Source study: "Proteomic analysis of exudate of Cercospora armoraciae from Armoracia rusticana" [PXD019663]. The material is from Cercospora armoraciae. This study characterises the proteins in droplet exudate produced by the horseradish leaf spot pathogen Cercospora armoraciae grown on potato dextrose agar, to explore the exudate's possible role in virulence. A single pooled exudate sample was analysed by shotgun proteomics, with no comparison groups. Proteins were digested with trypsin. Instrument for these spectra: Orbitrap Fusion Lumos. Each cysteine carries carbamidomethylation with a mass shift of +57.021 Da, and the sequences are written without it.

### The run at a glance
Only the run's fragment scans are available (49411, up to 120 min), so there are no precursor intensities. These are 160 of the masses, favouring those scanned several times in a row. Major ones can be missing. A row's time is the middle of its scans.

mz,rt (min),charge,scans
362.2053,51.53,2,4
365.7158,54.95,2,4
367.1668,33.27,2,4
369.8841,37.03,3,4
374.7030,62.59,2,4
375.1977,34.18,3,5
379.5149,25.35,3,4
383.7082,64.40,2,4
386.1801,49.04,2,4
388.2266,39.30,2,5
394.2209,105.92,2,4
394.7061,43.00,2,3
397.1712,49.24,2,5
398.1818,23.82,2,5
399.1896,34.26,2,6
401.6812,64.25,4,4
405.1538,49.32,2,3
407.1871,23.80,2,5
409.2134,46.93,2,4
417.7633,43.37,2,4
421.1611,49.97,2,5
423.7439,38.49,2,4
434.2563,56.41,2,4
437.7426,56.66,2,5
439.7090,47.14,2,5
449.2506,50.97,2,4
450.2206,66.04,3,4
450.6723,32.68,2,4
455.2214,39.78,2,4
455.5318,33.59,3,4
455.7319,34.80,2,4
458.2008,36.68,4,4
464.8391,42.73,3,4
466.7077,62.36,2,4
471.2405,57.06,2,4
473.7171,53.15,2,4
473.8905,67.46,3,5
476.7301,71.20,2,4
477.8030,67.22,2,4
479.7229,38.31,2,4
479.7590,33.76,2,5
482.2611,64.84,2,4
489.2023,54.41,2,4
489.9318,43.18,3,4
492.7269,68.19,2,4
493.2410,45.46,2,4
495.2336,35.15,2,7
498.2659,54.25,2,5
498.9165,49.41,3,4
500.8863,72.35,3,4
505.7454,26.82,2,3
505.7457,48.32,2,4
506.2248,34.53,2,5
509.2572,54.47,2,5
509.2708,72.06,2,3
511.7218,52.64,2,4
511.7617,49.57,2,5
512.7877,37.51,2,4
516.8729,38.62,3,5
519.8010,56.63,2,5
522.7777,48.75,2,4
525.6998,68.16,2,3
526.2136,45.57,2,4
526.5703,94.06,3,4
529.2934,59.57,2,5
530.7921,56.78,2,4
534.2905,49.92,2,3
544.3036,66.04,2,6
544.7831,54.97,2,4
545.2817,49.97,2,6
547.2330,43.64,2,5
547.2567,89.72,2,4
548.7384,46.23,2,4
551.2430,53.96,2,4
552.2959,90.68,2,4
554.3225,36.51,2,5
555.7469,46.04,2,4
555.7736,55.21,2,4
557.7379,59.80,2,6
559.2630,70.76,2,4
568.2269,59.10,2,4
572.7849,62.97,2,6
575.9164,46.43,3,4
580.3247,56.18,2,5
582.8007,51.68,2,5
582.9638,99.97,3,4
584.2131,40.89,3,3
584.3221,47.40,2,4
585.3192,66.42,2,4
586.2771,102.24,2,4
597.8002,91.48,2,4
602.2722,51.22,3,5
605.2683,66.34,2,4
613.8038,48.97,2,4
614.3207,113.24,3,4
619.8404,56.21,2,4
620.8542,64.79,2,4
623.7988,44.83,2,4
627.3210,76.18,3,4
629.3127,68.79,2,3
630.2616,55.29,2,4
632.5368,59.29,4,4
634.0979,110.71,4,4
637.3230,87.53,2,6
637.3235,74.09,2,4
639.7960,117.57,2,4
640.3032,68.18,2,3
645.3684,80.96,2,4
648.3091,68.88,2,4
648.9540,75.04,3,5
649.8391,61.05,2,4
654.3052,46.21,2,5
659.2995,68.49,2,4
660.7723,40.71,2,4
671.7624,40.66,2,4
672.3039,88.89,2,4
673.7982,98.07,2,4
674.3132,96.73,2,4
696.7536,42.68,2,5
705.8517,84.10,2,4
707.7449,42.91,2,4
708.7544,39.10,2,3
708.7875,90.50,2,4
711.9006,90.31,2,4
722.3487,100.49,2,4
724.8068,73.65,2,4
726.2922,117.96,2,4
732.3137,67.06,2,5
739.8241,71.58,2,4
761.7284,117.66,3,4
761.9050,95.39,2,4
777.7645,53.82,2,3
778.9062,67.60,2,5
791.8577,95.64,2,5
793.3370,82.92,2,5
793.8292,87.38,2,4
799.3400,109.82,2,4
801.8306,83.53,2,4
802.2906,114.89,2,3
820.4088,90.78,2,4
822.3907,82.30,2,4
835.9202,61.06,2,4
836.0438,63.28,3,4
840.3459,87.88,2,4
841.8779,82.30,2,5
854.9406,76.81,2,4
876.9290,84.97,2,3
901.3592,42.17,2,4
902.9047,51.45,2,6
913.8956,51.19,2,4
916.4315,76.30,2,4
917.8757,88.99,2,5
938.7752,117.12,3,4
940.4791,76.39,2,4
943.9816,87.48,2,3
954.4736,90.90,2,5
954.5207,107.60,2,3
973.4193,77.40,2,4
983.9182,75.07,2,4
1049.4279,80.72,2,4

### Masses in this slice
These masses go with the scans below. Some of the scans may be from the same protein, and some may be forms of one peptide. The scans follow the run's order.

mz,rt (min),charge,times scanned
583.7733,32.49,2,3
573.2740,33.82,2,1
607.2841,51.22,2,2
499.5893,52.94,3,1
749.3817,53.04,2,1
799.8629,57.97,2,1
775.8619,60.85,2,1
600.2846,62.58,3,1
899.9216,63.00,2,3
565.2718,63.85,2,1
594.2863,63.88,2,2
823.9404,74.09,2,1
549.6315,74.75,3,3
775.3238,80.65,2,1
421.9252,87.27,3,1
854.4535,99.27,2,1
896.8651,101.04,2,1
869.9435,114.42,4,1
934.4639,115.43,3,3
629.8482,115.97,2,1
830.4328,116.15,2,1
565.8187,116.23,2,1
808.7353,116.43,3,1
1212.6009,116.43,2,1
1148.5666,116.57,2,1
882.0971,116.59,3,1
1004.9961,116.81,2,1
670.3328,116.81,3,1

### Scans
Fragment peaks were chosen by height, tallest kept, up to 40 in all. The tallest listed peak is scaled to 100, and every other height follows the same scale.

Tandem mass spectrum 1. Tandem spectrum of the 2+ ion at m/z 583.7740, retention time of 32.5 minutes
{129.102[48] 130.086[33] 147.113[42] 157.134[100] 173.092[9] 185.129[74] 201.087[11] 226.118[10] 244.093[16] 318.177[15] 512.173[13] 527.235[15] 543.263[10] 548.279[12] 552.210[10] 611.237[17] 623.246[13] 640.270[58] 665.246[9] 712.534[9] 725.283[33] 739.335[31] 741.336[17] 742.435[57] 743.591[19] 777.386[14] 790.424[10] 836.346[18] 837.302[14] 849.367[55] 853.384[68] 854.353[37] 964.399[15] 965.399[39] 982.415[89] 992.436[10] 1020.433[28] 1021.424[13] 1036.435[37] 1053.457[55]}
Putative IDs:
#1 LAENVANDGNK with a sodium ion in place of a proton (+21.982 Da) (unlocalised) - 90%
Annotation: 157.134 (a2+), 982.415 (y9+), 185.129 (b2+), 853.384 (y8+), 640.270 (y6+), 849.367 (b8+), 1053.457 (y10+), 129.102 (y1-H2O+), 147.113 (y1+), 965.399 (y9-NH3+), 1036.435 (y10-NH3+), 130.086 (y1-NH3+), 739.335 (y7+), 1020.433 (b10+), 836.346 (y8-NH3+), 244.093 (EN internal), 964.399 (y9-H2O+), 527.235 (y10++), 318.177 (y3+), 623.246 (y6-NH3+), 201.087 (AE internal), 992.436 (a10+), 552.210 (y5-NH3+), 173.092 (AE-CO internal)

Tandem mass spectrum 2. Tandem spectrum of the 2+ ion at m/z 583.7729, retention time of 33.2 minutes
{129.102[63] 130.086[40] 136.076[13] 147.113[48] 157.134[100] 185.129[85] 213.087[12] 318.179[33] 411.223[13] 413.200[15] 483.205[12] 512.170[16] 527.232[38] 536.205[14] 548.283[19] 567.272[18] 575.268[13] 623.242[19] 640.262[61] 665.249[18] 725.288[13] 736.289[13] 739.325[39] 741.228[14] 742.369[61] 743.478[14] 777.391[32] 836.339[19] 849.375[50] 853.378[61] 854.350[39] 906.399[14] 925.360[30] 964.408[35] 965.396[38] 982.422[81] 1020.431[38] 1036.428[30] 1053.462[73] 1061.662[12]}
Same precursor as scan 1. Shared peaks include scan 1's y1+, y3+, y6+, y7+, y8+, y9+, y10+ and y10++.
Putative IDs:
#1 LAENVANDGNK and a sodium ion in place of a proton (+21.982 Da), position not fixed by the fragments - 90%
Annotation: 157.134 (a2+), 185.129 (b2+), 982.422 (y9+), 1053.462 (y10+), 129.102 (y1-H2O+), 640.262 (y6+), 853.378 (y8+), 849.375 (b8+), 147.113 (y1+), 130.086 (y1-NH3+), 739.325 (y7+), 965.396 (y9-NH3+), 527.232 (y10++), 1020.431 (b10+), 964.408 (y9-H2O+), 318.179 (y3+), 1036.428 (y10-NH3+), 623.242 (y6-NH3+), 836.339 (y8-NH3+), 906.399 (b9+), 575.268 (precursor-NH3++), 483.205 (y9-NH3++)

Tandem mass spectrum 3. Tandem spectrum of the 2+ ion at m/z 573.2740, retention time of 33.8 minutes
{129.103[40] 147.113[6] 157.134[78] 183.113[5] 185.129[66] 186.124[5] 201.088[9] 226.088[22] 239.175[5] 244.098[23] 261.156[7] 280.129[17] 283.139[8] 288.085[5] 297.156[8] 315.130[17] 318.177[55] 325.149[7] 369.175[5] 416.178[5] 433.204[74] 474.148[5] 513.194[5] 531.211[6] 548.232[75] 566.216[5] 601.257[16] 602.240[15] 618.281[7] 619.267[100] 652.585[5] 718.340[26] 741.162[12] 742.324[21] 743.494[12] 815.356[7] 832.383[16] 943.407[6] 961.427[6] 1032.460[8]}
Against scan 2, the neutral mass is about 21.00 Da lighter. Recurring here: scan 2's b2+, y1+ and y3+. Moved by the same mass: that scan's y6+ to 619.267, y7+ to 718.340, y8+ to 832.383, y9+ to 961.427, y10+ to 1032.460.
Putative IDs:
#1 LAENVAN(deam)DGNK - 98%
Annotation: 619.267 (y6+), 157.134 (a2+), 548.232 (y5+), 433.204 (y4+), 185.129 (b2+), 318.177 (y3+), 129.103 (y1-H2O+), 718.340 (y7+), 315.130 (AEN internal), 832.383 (y8+), 601.257 (y6-H2O+), 602.240 (y6-NH3+), 201.088 (AE internal), 1032.460 (y10+), 815.356 (y8-NH3+), 261.156 (y2+), 961.427 (y9+), 531.211 (y5-NH3+), 147.113 (y1+), 943.407 (y9-H2O+), 416.178 (y4-NH3+), 288.085 (N(deam)DG internal)

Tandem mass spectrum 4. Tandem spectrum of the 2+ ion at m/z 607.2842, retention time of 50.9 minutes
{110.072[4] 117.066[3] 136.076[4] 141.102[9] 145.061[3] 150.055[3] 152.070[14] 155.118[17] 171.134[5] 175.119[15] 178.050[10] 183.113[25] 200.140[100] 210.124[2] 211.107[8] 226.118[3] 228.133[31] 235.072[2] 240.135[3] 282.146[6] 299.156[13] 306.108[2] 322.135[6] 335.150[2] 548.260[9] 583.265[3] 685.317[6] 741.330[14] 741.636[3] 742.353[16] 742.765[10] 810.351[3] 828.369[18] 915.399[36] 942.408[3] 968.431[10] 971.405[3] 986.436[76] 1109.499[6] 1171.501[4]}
Putative IDs:
#1 NIASSGTCTFR - 99%
Annotation: 200.140 (a2+), 986.436 (y9+), 915.399 (y8+), 228.133 (b2+), 828.369 (y7+), 175.119 (y1+), 741.330 (y6+), 968.431 (y9-H2O+), 211.107 (b2-NH3+), 282.146 (b3-NH3+), 810.351 (y7-H2O+), 145.061 (SG internal), 583.265 (y4+), 117.066 (SG-CO internal), 210.124 (b2-H2O+)

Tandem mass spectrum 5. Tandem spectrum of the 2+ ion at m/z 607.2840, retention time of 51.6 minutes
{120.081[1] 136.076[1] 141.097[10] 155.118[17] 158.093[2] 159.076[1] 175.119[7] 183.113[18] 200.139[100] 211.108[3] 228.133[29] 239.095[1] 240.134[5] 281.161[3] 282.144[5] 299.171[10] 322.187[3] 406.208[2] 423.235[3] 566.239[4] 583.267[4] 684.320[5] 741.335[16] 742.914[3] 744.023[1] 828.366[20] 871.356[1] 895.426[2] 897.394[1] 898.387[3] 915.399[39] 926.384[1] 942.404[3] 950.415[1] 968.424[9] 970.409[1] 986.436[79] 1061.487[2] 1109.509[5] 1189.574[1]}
Same precursor as scan 4. Recurring here: scan 4's b2+, y1+, y4+, y6+, y7+, y8+ and y9+.
Putative IDs:
#1 NIASSGTCTFR - 99%
Annotation: 200.139 (a2+), 986.436 (y9+), 915.399 (y8+), 228.133 (b2+), 828.366 (y7+), 741.335 (y6+), 299.171 (b3+), 968.424 (y9-H2O+), 175.119 (y1+), 282.144 (b3-NH3+), 583.267 (y4+), 566.239 (y4-NH3+), 211.108 (b2-NH3+), 281.161 (b3-H2O+), 322.187 (y2+), 423.235 (y3+), 406.208 (y3-NH3+), 158.093 (y1-NH3+), 897.394 (y8-H2O+), 120.081 (imm. F), 159.076 (AS internal)

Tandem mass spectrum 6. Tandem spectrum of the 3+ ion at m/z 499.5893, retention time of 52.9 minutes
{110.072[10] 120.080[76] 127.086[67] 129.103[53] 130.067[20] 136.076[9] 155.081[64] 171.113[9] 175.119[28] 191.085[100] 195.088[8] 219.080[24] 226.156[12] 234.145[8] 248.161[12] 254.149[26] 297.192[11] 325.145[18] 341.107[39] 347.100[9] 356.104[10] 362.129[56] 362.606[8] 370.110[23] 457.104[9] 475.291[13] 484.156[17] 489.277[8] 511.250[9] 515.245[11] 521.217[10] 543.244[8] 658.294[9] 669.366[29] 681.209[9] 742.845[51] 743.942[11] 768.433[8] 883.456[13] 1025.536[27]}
Putative IDs:
#1 M(ox)APGVAADVGHINTK - 98%
Annotation: 191.085 (a2+), 155.081 (b2-CH4SO+), 129.103 (y1-H2O+), 669.366 (y6+), 1025.536 (y10+), 254.149 (PGV internal), 219.080 (b2+), 475.291 (y4+), 883.456 (y8+), 248.161 (y2+), 110.072 (imm. H), 511.250 (PGVAAD internal), 768.433 (y7+)

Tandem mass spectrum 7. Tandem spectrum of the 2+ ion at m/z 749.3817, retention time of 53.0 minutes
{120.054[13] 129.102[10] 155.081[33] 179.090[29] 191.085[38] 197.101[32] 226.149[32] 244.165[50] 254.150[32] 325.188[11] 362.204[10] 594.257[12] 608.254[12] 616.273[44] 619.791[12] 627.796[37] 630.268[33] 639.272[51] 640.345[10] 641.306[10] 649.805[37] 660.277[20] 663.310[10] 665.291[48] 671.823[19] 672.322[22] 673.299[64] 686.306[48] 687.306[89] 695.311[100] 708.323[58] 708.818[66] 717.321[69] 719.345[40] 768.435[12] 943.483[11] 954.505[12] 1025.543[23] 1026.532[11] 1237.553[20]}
Putative IDs:
#1 M(ox)APGVAADVGHINTK at M+1 - 55%
Annotation: 191.085 (a2+), 155.081 (b2-CH4SO+), 1025.543 (y10+), 768.435 (y7+), 954.505 (y9+), 362.204 (y3+), 129.102 (y1-H2O+)

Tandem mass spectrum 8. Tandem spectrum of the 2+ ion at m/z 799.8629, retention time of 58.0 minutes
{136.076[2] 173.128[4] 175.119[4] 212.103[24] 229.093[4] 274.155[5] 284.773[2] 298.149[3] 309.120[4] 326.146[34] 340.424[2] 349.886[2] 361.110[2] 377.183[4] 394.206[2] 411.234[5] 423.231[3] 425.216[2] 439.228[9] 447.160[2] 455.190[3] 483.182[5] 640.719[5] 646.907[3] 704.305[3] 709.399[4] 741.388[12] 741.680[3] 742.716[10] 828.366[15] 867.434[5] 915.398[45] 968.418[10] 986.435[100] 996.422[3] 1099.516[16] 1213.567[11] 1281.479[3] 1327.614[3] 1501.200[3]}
Compared with scan 4, this peptide measures about 385.16 Da heavier. The peaks in common include that scan's y1+, y7+, y8+ and y9+.
Putative IDs:
#1 SSPNNIASSGTCTFR - 99%
Annotation: 986.435 (y9+), 915.398 (y8+), 326.146 (PNN internal), 212.103 (PN internal), 1099.516 (y10+), 828.366 (y7+), 1213.567 (y11+), 968.418 (y9-H2O+), 439.228 (PNNI internal), 483.182 (b5-NH3+), 175.119 (y1+), 229.093 (NN internal), 1327.614 (y12+), 423.231 (y3+)

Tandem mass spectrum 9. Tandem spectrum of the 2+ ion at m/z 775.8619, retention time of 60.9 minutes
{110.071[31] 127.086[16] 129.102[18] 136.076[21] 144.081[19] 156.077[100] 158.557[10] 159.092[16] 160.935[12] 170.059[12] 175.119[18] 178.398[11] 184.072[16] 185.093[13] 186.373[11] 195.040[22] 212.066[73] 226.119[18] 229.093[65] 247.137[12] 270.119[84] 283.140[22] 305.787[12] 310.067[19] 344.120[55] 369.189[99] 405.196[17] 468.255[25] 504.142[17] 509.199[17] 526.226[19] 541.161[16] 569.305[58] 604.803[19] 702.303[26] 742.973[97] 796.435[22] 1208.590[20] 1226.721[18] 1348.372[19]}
Putative IDs:
#1 NNDPANENITVVGGH - 99%
Annotation: 156.077 (y1+), 369.189 (y4+), 270.119 (y3+), 212.066 (b2-NH3+), 229.093 (b2+), 569.305 (y6+), 344.120 (b3+), 110.071 (imm. H), 468.255 (y5+), 283.140 (PAN internal), 796.435 (y8+), 526.226 (PANEN internal)

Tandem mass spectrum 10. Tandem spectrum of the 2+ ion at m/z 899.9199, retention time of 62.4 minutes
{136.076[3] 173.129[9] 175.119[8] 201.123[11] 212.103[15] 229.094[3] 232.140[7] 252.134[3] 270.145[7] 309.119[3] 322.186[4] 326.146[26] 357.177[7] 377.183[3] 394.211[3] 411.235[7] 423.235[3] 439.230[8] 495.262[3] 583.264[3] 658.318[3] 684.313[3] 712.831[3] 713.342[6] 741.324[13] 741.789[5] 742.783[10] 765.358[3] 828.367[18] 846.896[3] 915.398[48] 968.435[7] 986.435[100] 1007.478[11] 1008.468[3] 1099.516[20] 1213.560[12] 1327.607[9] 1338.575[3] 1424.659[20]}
Against scan 8, the neutral mass is about 200.11 Da heavier. Recurring here: that scan's y1+, y3+, y7+, y8+, y9+, y10+, y11+ and y12+.
Putative IDs:
#1 VTSSPNNIASSGTCTFR - 99%
Annotation: 986.435 (y9+), 915.398 (y8+), 326.146 (PNN internal), 1424.659 (y13+), 1099.516 (y10+), 828.367 (y7+), 212.103 (PN internal), 1213.560 (y11+), 201.123 (b2+), 1327.607 (y12+), 173.129 (a2+), 175.119 (y1+), 439.230 (PNNI internal), 357.177 (b4-H2O+), 968.435 (y9-H2O+), 270.145 (b3-H2O+), 322.186 (y2+), 684.313 (y5+), 583.264 (y4+), 712.831 (y13++), 229.094 (NN internal), 423.235 (y3+)

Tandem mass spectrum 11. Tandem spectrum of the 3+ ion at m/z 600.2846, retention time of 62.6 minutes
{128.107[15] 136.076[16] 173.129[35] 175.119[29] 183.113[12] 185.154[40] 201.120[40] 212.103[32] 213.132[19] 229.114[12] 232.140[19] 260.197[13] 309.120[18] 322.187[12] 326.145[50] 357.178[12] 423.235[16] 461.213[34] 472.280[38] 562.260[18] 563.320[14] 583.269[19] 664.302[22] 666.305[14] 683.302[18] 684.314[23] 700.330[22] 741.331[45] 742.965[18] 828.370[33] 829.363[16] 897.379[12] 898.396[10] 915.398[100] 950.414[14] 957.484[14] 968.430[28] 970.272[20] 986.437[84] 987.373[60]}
The same neutral mass as scan 10, in a different charge state and at about the same time. The peaks in common include that scan's y1+, y2+, y3+, y4+, y5+, y7+, y8+ and y9+.
Putative IDs:
#1 VTSSPNNIASSGTCTFR - 99%
Annotation: 915.398 (y8+), 986.437 (y9+), 326.145 (PNN internal), 741.331 (y6+), 201.120 (b2+), 173.129 (a2+), 828.370 (y7+), 212.103 (PN internal), 175.119 (y1+), 968.430 (y9-H2O+), 684.314 (y5+), 664.302 (y12++), 700.330 (b7+), 583.269 (y4+), 683.302 (b7-NH3+), 423.235 (y3+), 666.305 (y5-H2O+), 183.113 (b2-H2O+), 357.178 (b4-H2O+), 897.379 (y8-H2O+), 322.187 (y2+)

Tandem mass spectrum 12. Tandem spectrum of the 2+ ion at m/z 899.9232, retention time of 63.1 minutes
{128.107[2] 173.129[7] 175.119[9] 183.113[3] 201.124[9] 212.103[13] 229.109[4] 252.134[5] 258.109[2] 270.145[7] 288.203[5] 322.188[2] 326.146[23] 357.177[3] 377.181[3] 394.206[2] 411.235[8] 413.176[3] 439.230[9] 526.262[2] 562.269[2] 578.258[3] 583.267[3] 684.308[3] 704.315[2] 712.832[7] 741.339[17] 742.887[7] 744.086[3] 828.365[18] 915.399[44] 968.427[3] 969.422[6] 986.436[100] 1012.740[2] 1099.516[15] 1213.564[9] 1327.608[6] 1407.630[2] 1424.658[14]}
The same neutral mass as scan 11, in a different charge state and at about the same time. The peaks in common include scan 11's y1+, y2+, y4+, y5+, y6+, y7+, y8+ and y9+.
Putative IDs:
#1 VTSSPNNIASSGTCTFR - 99%
Annotation: 986.436 (y9+), 915.399 (y8+), 326.146 (PNN internal), 828.365 (y7+), 741.339 (y6+), 1099.516 (y10+), 1424.658 (y13+), 212.103 (PN internal), 439.230 (PNNI internal), 201.124 (b2+), 175.119 (y1+), 1213.564 (y11+), 173.129 (a2+), 270.145 (b3-H2O+), 712.832 (y13++), 1327.608 (y12+), 357.177 (b4-H2O+), 684.308 (y5+), 583.267 (y4+), 183.113 (b2-H2O+), 413.176 (SPNN internal), 968.427 (y9-H2O+), 1407.630 (y13-NH3+), 704.315 (y13-NH3++), 322.188 (y2+)

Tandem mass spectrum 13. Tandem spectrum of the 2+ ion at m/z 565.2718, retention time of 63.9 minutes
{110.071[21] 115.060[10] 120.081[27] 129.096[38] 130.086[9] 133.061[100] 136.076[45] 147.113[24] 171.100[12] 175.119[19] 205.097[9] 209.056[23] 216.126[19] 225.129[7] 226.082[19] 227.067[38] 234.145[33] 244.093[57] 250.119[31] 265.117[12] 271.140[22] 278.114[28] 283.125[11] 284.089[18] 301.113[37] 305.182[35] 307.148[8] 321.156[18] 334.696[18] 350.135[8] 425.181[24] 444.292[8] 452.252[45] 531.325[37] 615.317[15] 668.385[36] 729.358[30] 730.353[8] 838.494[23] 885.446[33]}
Putative IDs:
#1 DQGVNYFASK at M+1 - 99%
Annotation: 244.093 (b2+), 136.076 (imm. Y), 452.252 (y4+), 227.067 (b2-NH3+), 301.113 (b3+), 305.182 (y3+), 885.446 (y8+), 234.145 (y2+), 250.119 (NY-CO internal), 729.358 (y6+), 278.114 (NY internal), 120.081 (imm. F), 147.113 (y1+), 425.181 (NYF internal), 271.140 (GVN internal), 226.082 (b2-H2O+), 284.089 (b3-NH3+), 615.317 (y5+), 130.086 (y1-NH3+)

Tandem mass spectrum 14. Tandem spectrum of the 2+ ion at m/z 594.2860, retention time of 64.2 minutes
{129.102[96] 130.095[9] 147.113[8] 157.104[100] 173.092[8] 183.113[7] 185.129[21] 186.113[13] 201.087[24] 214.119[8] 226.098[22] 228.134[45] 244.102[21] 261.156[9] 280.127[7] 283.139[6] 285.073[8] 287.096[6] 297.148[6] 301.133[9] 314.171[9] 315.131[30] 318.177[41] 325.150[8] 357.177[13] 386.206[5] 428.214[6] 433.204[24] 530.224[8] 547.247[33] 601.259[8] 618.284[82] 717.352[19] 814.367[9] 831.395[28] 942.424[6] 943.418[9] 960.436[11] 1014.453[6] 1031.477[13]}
Compared with scan 3, the neutral mass is about 42.02 Da heavier. Recurring here: that scan's y1+, y2+, y3+ and y4+.
Putative IDs:
#1 (carb)-LAENVANDGNK - 85%
Annotation: 129.102 (a1+), 618.284 (y6+), 228.134 (b2+), 318.177 (y3+), 547.247 (y5+), 315.131 (AEN internal), 831.395 (y8+), 433.204 (y4+), 201.087 (AE internal), 717.352 (y7+), 357.177 (b3+), 1031.477 (y10+), 960.436 (y9+), 814.367 (y8-NH3+), 261.156 (y2+), 301.133 (y6-NH3++), 943.418 (y9-NH3+), 173.092 (AE-CO internal), 147.113 (y1+), 530.224 (y5-NH3+), 601.259 (y6-NH3+), 214.119 (NV internal), 1014.453 (y10-NH3+), 942.424 (y9-H2O+)

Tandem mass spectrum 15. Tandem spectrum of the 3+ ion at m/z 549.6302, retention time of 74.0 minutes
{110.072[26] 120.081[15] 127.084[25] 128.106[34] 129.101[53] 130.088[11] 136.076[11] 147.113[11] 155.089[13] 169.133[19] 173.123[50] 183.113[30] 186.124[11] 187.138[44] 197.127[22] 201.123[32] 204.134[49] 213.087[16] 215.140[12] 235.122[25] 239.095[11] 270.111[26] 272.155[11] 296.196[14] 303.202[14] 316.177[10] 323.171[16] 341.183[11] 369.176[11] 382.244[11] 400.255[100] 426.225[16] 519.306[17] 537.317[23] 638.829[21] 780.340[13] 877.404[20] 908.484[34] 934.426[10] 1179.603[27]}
Putative IDs:
#1 VTLGPN(deam)GVEEIHPVGK - 95%
Annotation: 400.255 (y4+), 129.101 (y1-H2O+), 204.134 (y2+), 908.484 (y8+), 201.123 (b2+), 183.113 (b2-H2O+), 1179.603 (y11+), 110.072 (imm. H), 537.317 (y5+), 197.127 (PV internal), 638.829 (y12++), 169.133 (PV-CO internal), 213.087 (PN(deam) internal), 303.202 (y3+), 296.196 (b3-H2O+), 215.140 (TL internal), 382.244 (y4-H2O+), 369.176 (PN(deam)GV internal), 147.113 (y1+), 186.124 (y2-H2O+), 130.088 (y1-NH3+)

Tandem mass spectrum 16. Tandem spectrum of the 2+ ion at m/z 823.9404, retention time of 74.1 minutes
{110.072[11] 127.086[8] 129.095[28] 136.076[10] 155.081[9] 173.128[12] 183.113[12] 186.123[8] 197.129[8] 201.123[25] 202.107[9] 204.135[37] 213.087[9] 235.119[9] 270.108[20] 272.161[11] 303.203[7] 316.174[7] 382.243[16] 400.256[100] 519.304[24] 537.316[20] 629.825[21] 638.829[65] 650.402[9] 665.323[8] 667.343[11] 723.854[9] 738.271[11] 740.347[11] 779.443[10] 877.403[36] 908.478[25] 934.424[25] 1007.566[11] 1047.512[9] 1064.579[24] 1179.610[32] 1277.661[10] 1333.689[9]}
Same neutral mass as scan 15, at another charge and at about the same time. Shared peaks include scan 15's b2+, y2+, y3+, y4+, y5+, y8+, y11+ and y12++.
Putative IDs:
#1 VTLGPN(deam)GVEEIHPVGK - 99%
Annotation: 400.256 (y4+), 638.829 (y12++), 204.135 (y2+), 1179.610 (y11+), 908.478 (y8+), 201.123 (b2+), 1064.579 (y10+), 629.825 (y12-H2O++), 537.316 (y5+), 270.108 (GPN(deam) internal), 382.243 (y4-H2O+), 183.113 (b2-H2O+), 173.128 (a2+), 667.343 (y13++), 1007.566 (y9+), 110.072 (imm. H), 272.161 (TLG internal), 779.443 (y7+), 235.119 (HP internal), 650.402 (y6+), 1333.689 (y13+), 213.087 (PN(deam) internal), 155.081 (GP internal), 197.129 (PV internal), 127.086 (GP-CO internal), 186.123 (y2-H2O+), 303.203 (y3+)

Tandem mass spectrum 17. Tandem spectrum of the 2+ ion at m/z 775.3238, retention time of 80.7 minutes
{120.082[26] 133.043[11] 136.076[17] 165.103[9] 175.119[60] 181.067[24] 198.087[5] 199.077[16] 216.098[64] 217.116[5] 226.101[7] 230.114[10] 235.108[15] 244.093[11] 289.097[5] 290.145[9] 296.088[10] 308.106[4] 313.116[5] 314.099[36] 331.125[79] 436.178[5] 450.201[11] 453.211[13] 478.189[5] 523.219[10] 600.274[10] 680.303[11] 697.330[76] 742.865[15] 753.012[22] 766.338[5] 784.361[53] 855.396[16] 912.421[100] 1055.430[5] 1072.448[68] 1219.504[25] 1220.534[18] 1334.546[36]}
Putative IDs:
#1 SQDFCGASPFYDR - 99%
Annotation: 912.421 (y8+), 331.125 (b3+), 697.330 (y5+), 1072.448 (y9+), 216.098 (b2+), 175.119 (y1+), 784.361 (y6+), 1334.546 (y11+), 314.099 (b3-NH3+), 120.082 (imm. F), 1219.504 (y10+), 136.076 (imm. Y), 855.396 (y7+), 453.211 (y3+), 450.201 (a4+), 133.043 (imm. C(cam)), 680.303 (y5-NH3+), 244.093 (QD internal), 600.274 (y4+), 523.219 (PFYD internal), 290.145 (y2+), 289.097 (CGA internal), 1055.430 (y9-NH3+), 198.087 (b2-H2O+), 313.116 (b3-H2O+), 478.189 (b4+), 436.178 (y3-NH3+), 308.106 (FC internal)

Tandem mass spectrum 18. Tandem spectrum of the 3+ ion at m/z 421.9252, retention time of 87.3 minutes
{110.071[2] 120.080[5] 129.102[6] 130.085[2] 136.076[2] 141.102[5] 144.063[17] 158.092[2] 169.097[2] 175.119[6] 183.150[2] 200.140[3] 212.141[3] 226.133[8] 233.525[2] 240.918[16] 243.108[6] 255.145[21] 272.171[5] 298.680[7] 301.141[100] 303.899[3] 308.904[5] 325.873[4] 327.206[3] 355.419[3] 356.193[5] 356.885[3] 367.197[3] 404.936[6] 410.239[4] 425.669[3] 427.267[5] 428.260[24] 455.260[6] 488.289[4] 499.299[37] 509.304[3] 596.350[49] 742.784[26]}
Putative IDs:
#1 GANIVVIPAGVPR at M+1 - 99%
Annotation: 596.350 (y6+), 499.299 (y5+), 428.260 (y4+), 255.145 (y2-NH3+), 298.680 (y6++), 243.108 (b3+), 455.260 (b5+), 175.119 (y1+), 427.267 (a5+), 356.193 (b4+), 272.171 (y2+), 141.102 (PA-CO internal), 158.092 (y1-NH3+), 169.097 (PA internal)

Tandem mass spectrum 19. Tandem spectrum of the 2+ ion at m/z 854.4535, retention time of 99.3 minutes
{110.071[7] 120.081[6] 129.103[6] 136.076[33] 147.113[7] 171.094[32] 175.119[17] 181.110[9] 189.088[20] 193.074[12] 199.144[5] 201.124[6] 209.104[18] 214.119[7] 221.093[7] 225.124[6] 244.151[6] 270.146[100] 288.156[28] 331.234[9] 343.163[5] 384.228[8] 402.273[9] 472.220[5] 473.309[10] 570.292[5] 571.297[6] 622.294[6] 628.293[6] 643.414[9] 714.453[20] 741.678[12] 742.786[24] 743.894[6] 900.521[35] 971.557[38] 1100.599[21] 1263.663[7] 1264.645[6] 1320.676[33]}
Putative IDs:
#1 STVVGYEAGEAGLAAALK at M+1 - 99%
Annotation: 270.146 (b3-H2O+), 971.557 (y11+), 900.521 (y10+), 136.076 (imm. Y), 1320.676 (y14+), 288.156 (b3+), 1100.599 (y12+), 189.088 (b2+), 714.453 (y8+), 473.309 (y5+), 643.414 (y7+), 331.234 (y3+), 402.273 (y4+), 147.113 (y1+), 221.093 (GY internal), 214.119 (AAA internal), 1263.663 (y13+), 129.103 (y1-H2O+), 201.124 (TV internal), 199.144 (VV internal)

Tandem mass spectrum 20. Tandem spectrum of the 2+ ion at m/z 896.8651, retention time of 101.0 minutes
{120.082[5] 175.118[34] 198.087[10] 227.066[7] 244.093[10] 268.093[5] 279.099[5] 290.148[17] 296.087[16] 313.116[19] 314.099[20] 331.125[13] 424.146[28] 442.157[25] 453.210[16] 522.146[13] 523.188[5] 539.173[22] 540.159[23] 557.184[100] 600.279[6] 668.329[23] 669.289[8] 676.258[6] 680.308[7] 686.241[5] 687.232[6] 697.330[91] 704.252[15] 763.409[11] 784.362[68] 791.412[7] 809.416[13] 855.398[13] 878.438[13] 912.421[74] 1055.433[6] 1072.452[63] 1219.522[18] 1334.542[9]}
Compared with scan 17, the neutral mass is about 243.08 Da heavier. The peaks in common include scan 17's y4+, y5+, y6+, y7+, y8+, y9+, y10+ and y11+.
Putative IDs:
#1 QN(deam)SQDFCGASPFYDR - 99%
Annotation: 557.184 (b5-NH3+), 697.330 (y5+), 912.421 (y8+), 784.362 (y6+), 1072.452 (y9+), 175.118 (y1+), 442.157 (b4-NH3+), 314.099 (b3-NH3+), 313.116 (b3-H2O+), 1219.522 (y10+), 290.148 (y2+), 453.210 (y3+), 704.252 (b6-NH3+), 331.125 (b3+), 855.398 (y7+), 244.093 (b2+), 1334.542 (y11+), 680.308 (y5-NH3+), 227.066 (b2-NH3+), 1055.433 (y9-NH3+), 600.279 (y4+), 279.099 (YD internal), 120.082 (imm. F)

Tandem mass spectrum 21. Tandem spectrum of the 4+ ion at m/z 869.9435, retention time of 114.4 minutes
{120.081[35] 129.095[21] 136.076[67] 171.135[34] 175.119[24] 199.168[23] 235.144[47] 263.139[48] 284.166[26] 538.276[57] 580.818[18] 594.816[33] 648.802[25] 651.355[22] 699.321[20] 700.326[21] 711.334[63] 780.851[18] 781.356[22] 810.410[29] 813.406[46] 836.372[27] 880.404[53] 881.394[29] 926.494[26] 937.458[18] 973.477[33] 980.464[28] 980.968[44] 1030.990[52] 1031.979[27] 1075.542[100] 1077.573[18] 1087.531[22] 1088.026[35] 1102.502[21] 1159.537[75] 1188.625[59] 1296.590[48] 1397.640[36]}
Putative IDs:
#1 VYIGNKDVADIILTSIAQYTHGEYVSTQGYR at M+2 - 99%
Annotation: 1075.542 (b10+), 1159.537 (y10+), 136.076 (imm. Y), 711.334 (y6+), 1188.625 (b11+), 538.276 (b10++), 880.404 (y15++), 1030.990 (y18++), 1296.590 (y11+), 263.139 (b2+), 235.144 (a2+), 980.968 (y17++ iso1), 1397.640 (y12+), 1088.026 (y19++ iso1), 973.477 (y8+), 594.816 (b11++), 810.410 (y7+), 980.464 (y17++), 836.372 (y14-NH3++), 648.802 (y11++), 175.119 (y1+), 781.356 (y13++ iso1), 651.355 (b12++), 1087.531 (y19++), 1102.502 (y9+), 699.321 (y12++), 780.851 (y13++)

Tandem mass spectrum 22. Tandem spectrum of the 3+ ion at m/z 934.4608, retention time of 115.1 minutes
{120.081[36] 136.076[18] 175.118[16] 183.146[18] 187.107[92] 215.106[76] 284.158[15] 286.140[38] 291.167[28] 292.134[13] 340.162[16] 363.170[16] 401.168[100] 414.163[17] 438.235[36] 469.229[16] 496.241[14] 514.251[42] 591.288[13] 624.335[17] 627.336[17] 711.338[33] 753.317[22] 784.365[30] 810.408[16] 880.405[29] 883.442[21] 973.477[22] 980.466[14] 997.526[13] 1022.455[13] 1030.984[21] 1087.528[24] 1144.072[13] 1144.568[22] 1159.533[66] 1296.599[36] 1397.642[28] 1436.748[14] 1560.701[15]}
Putative IDs:
#1 DVADIILTSIAQYTHGEYVSTQGYR at M+1 - 99%
Annotation: 401.168 (b4+), 187.107 (a2+), 215.106 (b2+), 1159.533 (y10+), 514.251 (b5+), 286.140 (b3+), 1296.599 (y11+), 711.338 (y6+), 880.405 (y15++), 1397.642 (y12+), 1087.528 (y19++), 1144.568 (y20++ iso1), 973.477 (y8+), 1030.984 (y18++), 136.076 (imm. Y), 627.336 (b6+), 810.408 (y7+), 175.118 (y1+), 1560.701 (y13+), 496.241 (b5-H2O+), 980.466 (y17++), 1144.072 (y20++)

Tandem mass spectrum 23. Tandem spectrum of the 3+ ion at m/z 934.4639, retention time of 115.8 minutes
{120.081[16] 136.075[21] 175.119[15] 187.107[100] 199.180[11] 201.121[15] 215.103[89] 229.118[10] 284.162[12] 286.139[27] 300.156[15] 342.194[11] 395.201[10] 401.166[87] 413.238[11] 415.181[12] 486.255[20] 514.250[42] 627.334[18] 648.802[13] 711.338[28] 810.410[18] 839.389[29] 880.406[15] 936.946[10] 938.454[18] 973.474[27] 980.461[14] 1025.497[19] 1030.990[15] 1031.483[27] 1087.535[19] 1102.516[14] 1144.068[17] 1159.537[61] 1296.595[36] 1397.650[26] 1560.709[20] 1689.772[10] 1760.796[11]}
Putative IDs:
#1 DVADIILTSIAQYTHGEYVSTQGYR at M+1 - 99%
Annotation: 187.107 (a2+), 215.103 (b2+), 401.166 (b4+), 1159.537 (y10+), 514.250 (b5+), 1296.595 (y11+), 711.338 (y6+), 286.139 (b3+), 1031.483 (y18++ iso1), 973.474 (y8+), 1397.650 (y12+), 136.075 (imm. Y), 486.255 (a5+), 1560.709 (y13+), 1087.535 (y19++), 810.410 (y7+), 627.334 (b6+), 1144.068 (y20++), 1030.990 (y18++), 175.119 (y1+), 201.121 (SI internal), 880.406 (y15++), 300.156 (ADI internal), 980.461 (y17++), 1102.516 (y9+), 648.802 (y11++), 413.238 (ADII internal), 229.118 (DI internal), 936.946 (y16++), 395.201 (y3+)

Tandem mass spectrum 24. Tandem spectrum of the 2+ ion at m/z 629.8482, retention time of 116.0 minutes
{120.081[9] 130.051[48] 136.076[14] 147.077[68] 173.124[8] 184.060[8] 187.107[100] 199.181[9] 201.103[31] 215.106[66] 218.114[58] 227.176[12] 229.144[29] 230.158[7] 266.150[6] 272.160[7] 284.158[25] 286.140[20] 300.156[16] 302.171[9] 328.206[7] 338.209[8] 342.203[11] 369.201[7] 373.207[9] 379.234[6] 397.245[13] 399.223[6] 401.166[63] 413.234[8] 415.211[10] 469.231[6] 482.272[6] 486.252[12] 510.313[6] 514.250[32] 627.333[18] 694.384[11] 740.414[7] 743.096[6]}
Putative IDs:
#1 DVADIILTSIAQ - 99%
Annotation: 187.107 (a2+), 147.077 (y1+), 215.106 (b2+), 401.166 (b4+), 218.114 (y2+), 130.051 (y1-NH3+), 514.250 (b5+), 284.158 (LTS-H2O internal), 286.140 (b3+), 627.333 (b6+), 300.156 (ADI internal), 486.252 (a5+), 227.176 (II internal), 342.203 (DII internal), 199.181 (II-CO internal), 373.207 (TSIA internal), 302.171 (LTS internal), 740.414 (b7+), 272.160 (SIA internal), 399.223 (VADI internal)

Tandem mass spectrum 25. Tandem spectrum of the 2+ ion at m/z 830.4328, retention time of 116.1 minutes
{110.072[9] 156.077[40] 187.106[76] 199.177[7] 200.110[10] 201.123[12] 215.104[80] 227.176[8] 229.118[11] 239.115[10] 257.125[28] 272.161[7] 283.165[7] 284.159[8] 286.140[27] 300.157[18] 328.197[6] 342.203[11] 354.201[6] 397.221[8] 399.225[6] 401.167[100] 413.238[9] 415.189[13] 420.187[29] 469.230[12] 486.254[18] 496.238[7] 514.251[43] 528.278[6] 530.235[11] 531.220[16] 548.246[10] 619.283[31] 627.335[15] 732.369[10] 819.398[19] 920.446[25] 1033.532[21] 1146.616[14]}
Compared with scan 24, this peptide measures about 401.17 Da heavier. The peaks in common include scan 24's b2+, b3+, b4+, b5+ and b6+. Moved by the same mass: that scan's y1+ to 548.246 (y4+ here), y2+ to 619.283 (y5+ here).
Putative IDs:
#1 DVADIILTSIAQYTH - 99%
Annotation: 401.167 (b4+), 215.104 (b2+), 187.106 (a2+), 514.251 (b5+), 156.077 (y1+), 619.283 (y5+), 420.187 (y3+), 257.125 (y2+), 286.140 (b3+), 920.446 (y8+), 1033.532 (y9+), 819.398 (y7+), 486.254 (a5+), 300.157 (ADI internal), 531.220 (y4-NH3+), 627.335 (b6+), 1146.616 (y10+), 201.123 (SI internal), 342.203 (DII internal), 530.235 (y4-H2O+), 229.118 (DI internal), 548.246 (y4+), 239.115 (y2-H2O+), 732.369 (y6+), 110.072 (imm. H), 413.238 (ADII internal), 227.176 (II internal), 496.238 (b5-H2O+), 272.161 (SIA internal), 399.225 (VADI internal)

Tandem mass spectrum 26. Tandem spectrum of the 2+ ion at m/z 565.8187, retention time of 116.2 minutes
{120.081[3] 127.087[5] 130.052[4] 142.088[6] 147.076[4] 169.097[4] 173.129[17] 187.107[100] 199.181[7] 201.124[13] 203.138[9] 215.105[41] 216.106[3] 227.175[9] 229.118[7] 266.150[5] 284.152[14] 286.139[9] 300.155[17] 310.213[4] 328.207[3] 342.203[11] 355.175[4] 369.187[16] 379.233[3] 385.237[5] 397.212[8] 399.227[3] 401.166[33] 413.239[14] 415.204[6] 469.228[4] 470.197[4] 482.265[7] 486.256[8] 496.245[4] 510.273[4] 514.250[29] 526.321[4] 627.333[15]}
Compared with scan 24, the neutral mass is about 128.06 Da lighter. Recurring here: that scan's b2+, b3+, b4+, b5+ and b6+.
Putative IDs:
#1 DVADIILTSIA - 99%
Annotation: 187.107 (a2+), 215.105 (b2+), 401.166 (b4+), 514.250 (b5+), 300.155 (ADI internal), 173.129 (SI-CO internal), 627.333 (b6+), 413.239 (ADII internal), 201.124 (SI internal), 342.203 (DII internal), 286.139 (b3+), 227.175 (II internal), 203.138 (y2+), 486.256 (a5+), 229.118 (DI internal), 199.181 (II-CO internal), 496.245 (b5-H2O+)

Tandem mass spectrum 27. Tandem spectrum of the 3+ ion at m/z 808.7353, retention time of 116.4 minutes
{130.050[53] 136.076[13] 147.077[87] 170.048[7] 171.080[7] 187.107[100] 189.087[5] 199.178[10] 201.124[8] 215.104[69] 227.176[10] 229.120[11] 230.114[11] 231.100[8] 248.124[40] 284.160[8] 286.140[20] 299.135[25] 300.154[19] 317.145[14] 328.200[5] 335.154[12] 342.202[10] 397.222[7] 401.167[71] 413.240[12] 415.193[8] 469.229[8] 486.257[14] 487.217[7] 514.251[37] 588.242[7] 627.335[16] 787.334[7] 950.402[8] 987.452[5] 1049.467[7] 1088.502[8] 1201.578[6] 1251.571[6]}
Compared with scan 25, this peptide measures about 764.33 Da heavier. Shared peaks include scan 25's b2+, b3+, b4+, b5+ and b6+.
Putative IDs:
#1 DVADIILTSIAQYTHGEYVSTQ - 90%
Annotation: 187.107 (a2+), 147.077 (y1+), 401.167 (b4+), 215.104 (b2+), 130.050 (y1-NH3+), 248.124 (y2+), 514.251 (b5+), 286.140 (b3+), 300.154 (ADI internal), 627.335 (b6+), 486.257 (a5+), 317.145 (y3-H2O+), 136.076 (imm. Y), 335.154 (y3+), 413.240 (ADII internal), 230.114 (y2-H2O+), 229.120 (DI internal), 227.176 (II internal), 342.202 (DII internal), 201.124 (SI internal), 231.100 (y2-NH3+), 189.087 (TS internal)

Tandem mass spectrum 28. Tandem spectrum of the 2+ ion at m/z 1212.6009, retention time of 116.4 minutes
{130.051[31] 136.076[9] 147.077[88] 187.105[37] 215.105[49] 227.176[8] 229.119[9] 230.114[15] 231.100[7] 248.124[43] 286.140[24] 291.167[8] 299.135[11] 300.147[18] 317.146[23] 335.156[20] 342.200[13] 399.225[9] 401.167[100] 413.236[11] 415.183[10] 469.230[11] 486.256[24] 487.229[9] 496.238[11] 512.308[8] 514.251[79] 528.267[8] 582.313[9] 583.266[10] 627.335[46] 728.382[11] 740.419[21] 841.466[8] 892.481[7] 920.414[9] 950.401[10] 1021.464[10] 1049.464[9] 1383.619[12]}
Same neutral mass as scan 27, in a different charge state and at about the same time. Shared peaks include scan 27's b2+, b3+, b4+, b5+, b6+, y1+, y2+ and y3+.
Putative IDs:
#1 DVADIILTSIAQYTHGEYVSTQ - 99%
Annotation: 401.167 (b4+), 147.077 (y1+), 514.251 (b5+), 215.105 (b2+), 627.335 (b6+), 248.124 (y2+), 187.105 (a2+), 130.051 (y1-NH3+), 486.256 (a5+), 286.140 (b3+), 317.146 (y3-H2O+), 740.419 (b7+), 335.156 (y3+), 230.114 (y2-H2O+), 342.200 (DII internal), 1383.619 (y12+), 496.238 (b5-H2O+), 413.236 (ADII internal), 1021.464 (y9+), 920.414 (y8+), 136.076 (imm. Y), 229.119 (DI internal), 399.225 (VADI internal), 841.466 (b8+), 227.176 (II internal), 231.100 (y2-NH3+)

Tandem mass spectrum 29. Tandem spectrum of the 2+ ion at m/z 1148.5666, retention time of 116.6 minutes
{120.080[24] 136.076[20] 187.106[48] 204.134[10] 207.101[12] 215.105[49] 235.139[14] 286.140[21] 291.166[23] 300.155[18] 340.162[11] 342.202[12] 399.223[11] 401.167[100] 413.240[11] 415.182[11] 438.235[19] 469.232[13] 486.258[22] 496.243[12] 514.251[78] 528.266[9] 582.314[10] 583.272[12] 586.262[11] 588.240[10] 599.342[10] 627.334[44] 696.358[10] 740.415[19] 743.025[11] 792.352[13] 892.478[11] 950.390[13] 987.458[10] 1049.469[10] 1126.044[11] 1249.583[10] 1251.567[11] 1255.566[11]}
Relative to scan 27, this peptide measures about 128.07 Da lighter. Shared peaks include that scan's b2+, b3+, b4+, b5+ and b6+.
Putative IDs:
#1 DVADIILTSIAQYTHGEYVST - 99%
Annotation: 401.167 (b4+), 514.251 (b5+), 215.105 (b2+), 187.106 (a2+), 627.334 (b6+), 486.258 (a5+), 286.140 (b3+), 136.076 (imm. Y), 740.415 (b7+), 300.155 (ADI internal), 792.352 (y7+), 469.232 (y4+), 207.101 (y2+), 342.202 (DII internal), 496.243 (b5-H2O+), 399.223 (VADI internal), 1255.566 (y11+), 413.240 (ADII internal), 599.342 (a6+)

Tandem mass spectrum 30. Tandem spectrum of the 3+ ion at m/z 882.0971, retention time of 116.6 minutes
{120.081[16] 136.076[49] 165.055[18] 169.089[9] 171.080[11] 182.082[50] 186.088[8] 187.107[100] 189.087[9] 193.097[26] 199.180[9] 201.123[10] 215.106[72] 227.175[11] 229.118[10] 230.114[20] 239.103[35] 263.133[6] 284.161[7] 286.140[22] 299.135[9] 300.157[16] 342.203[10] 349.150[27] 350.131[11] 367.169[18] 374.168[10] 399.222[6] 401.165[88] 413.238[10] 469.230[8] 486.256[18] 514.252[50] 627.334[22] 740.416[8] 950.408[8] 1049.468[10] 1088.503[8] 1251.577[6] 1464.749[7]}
Compared with scan 28, the neutral mass is about 220.08 Da heavier. Recurring here: that scan's b2+, b3+, b4+, b5+, b6+ and b7+.
Putative IDs:
#1 DVADIILTSIAQYTHGEYVSTQGY - 90%
Annotation: 187.107 (a2+), 401.165 (b4+), 215.106 (b2+), 182.082 (y1+), 514.252 (b5+), 136.076 (imm. Y), 239.103 (y2+), 349.150 (y3-H2O+), 627.334 (b6+), 286.140 (b3+), 230.114 (TQ internal), 486.256 (a5+), 300.157 (ADI internal), 350.131 (y3-NH3+), 227.175 (II internal), 201.123 (SI internal), 374.168 (STQG internal), 229.118 (DI internal), 413.238 (ADII internal), 342.203 (DII internal), 189.087 (TS internal), 199.180 (II-CO internal), 186.088 (QG internal), 740.416 (b7+), 399.222 (VADI internal)

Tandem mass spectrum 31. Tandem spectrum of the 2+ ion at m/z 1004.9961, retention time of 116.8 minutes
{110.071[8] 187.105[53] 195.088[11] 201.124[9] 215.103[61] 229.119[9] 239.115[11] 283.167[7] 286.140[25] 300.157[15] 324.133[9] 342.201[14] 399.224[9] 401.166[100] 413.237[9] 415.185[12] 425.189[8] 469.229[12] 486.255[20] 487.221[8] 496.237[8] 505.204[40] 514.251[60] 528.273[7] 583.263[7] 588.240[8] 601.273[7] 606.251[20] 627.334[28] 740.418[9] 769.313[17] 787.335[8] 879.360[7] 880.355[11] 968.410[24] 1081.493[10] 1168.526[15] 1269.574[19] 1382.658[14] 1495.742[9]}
Relative to scan 29, this peptide measures about 287.14 Da lighter. Shared peaks include that scan's b2+, b3+, b4+, b5+, b6+ and b7+. Moved by the same mass: scan 29's y7+ to 505.204 (y4+ here), y11+ to 968.410 (y8+ here).
Putative IDs:
#1 DVADIILTSIAQYTHGEY - 99%
Annotation: 401.166 (b4+), 215.103 (b2+), 514.251 (b5+), 187.105 (a2+), 505.204 (y4+), 627.334 (b6+), 286.140 (b3+), 968.410 (y8+), 606.251 (y5+), 486.255 (a5+), 1269.574 (y11+), 769.313 (y6+), 300.157 (ADI internal), 1168.526 (y10+), 1382.658 (y12+), 342.201 (DII internal), 239.115 (TH internal), 195.088 (HG internal), 1081.493 (y9+), 229.119 (DI internal), 399.224 (VADI internal), 413.237 (ADII internal), 1495.742 (y13+), 201.124 (SI internal), 740.418 (b7+), 110.071 (imm. H), 588.240 (y5-H2O+), 496.237 (b5-H2O+), 879.360 (y7-H2O+)

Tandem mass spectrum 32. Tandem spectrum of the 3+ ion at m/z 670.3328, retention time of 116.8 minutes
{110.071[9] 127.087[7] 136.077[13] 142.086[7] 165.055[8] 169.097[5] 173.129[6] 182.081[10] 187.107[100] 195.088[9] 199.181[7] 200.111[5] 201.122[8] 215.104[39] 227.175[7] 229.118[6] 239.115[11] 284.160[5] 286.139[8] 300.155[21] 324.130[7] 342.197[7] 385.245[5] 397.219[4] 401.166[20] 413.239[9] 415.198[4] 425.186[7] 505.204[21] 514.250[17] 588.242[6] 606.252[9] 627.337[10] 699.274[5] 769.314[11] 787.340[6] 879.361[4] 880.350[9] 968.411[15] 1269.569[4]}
Same neutral mass as scan 31, in a different charge state and at about the same time. The peaks in common include scan 31's b4+, b5+, b6+, y4+, y5+, y6+, y8+ and y11+.
Putative IDs:
#1 DVADIILTSIAQYTHGEY - 99%
Annotation: 187.107 (a2+), 215.104 (b2+), 505.204 (y4+), 300.155 (ADI internal), 401.166 (b4+), 514.250 (b5+), 968.411 (y8+), 136.077 (imm. Y), 769.314 (y6+), 239.115 (TH internal), 627.337 (b6+), 182.081 (y1+), 606.252 (y5+), 880.350 (y7-NH3+), 195.088 (HG internal), 110.071 (imm. H), 413.239 (ADII internal), 201.122 (SI internal), 286.139 (b3+), 324.130 (HGE internal), 199.181 (II-CO internal), 227.175 (II internal), 588.242 (y5-H2O+), 229.118 (DI internal), 173.129 (SI-CO internal), 879.361 (y7-H2O+), 1269.569 (y11+)

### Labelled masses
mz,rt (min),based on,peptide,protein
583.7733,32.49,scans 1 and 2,"LAENVANDGNK, carrying a sodium ion in place of a proton (+21.982 Da) at an undetermined site",Ecp2 effector protein-like domain-containing protein (A0A9P3CZG7)
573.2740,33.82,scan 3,LAENVAN(deam)DGNK,Ecp2 effector protein-like domain-containing protein (A0A9P3CZG7)
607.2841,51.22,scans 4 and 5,NIASSGTCTFR,Ecp2 effector protein-like domain-containing protein (A0A9P3CZG7)
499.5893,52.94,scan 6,M(ox)APGVAADVGHINTK,Malate dehydrogenase (A0A9P3C526)
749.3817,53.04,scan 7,M(ox)APGVAADVGHINTK at M+1 (uncertain),"Malate dehydrogenase (A0A9P3C526), if the peptide is right"
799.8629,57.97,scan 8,SSPNNIASSGTCTFR,Ecp2 effector protein-like domain-containing protein (A0A9P3CZG7)
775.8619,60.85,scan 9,NNDPANENITVVGGH,Malate dehydrogenase (A0A9P3C526)
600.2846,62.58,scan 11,VTSSPNNIASSGTCTFR,Ecp2 effector protein-like domain-containing protein (A0A9P3CZG7)
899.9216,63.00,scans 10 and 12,VTSSPNNIASSGTCTFR,Ecp2 effector protein-like domain-containing protein (A0A9P3CZG7)
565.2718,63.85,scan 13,DQGVNYFASK at M+1,Malate dehydrogenase (A0A9P3C526)
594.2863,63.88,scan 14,(carb)-LAENVANDGNK,Ecp2 effector protein-like domain-containing protein (A0A9P3CZG7)
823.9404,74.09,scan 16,VTLGPN(deam)GVEEIHPVGK,Malate dehydrogenase (A0A9P3C526)
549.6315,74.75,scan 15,VTLGPN(deam)GVEEIHPVGK,Malate dehydrogenase (A0A9P3C526)
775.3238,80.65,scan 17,SQDFCGASPFYDR,Ecp2 effector protein-like domain-containing protein (A0A9P3CZG7)
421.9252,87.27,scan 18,GANIVVIPAGVPR at M+1,Malate dehydrogenase (A0A9P3C526)
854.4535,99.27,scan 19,STVVGYEAGEAGLAAALK at M+1,Malate dehydrogenase (A0A9P3C526)
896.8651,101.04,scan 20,QN(deam)SQDFCGASPFYDR,Ecp2 effector protein-like domain-containing protein (A0A9P3CZG7)
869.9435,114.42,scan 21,VYIGNKDVADIILTSIAQYTHGEYVSTQGYR at M+2,Ecp2 effector protein-like domain-containing protein (A0A9P3CZG7)
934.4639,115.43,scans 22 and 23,DVADIILTSIAQYTHGEYVSTQGYR at M+1,Ecp2 effector protein-like domain-containing protein (A0A9P3CZG7)
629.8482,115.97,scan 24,DVADIILTSIAQ,Ecp2 effector protein-like domain-containing protein (A0A9P3CZG7)
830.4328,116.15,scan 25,DVADIILTSIAQYTH,Ecp2 effector protein-like domain-containing protein (A0A9P3CZG7)
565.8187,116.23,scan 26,DVADIILTSIA,Ecp2 effector protein-like domain-containing protein (A0A9P3CZG7)
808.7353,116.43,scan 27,DVADIILTSIAQYTHGEYVSTQ,Ecp2 effector protein-like domain-containing protein (A0A9P3CZG7)
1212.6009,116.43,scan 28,DVADIILTSIAQYTHGEYVSTQ,Ecp2 effector protein-like domain-containing protein (A0A9P3CZG7)
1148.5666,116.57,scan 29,DVADIILTSIAQYTHGEYVST,Ecp2 effector protein-like domain-containing protein (A0A9P3CZG7)
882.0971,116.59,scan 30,DVADIILTSIAQYTHGEYVSTQGY,Ecp2 effector protein-like domain-containing protein (A0A9P3CZG7)
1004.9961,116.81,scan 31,DVADIILTSIAQYTHGEY,Ecp2 effector protein-like domain-containing protein (A0A9P3CZG7)
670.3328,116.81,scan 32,DVADIILTSIAQYTHGEY,Ecp2 effector protein-like domain-containing protein (A0A9P3CZG7)

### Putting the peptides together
- Scans 1, 2, 3, 4, 5, 8, 10, 11, 12, 14, 17, 20, 21, 22, 23, 24, 25, 26, 27, 28, 29, 30, 31 and 32: 15 peptides of Ecp2 effector protein-like domain-containing protein (CKM354_001213000, A0A9P3CZG7, Cercospora kikuchii). These scans cover residues 32-46, 66-76, 79-95 and 106-136 of its 169 residues.
- Scans 6, 9, 13, 15, 16, 18 and 19: 6 peptides of Malate dehydrogenase (CKM354_000030400, A0A9P3C526, Cercospora kikuchii). These scans cover residues 64-109, 191-205 and 288-313 of its 344 residues. Scan 7 may belong here too.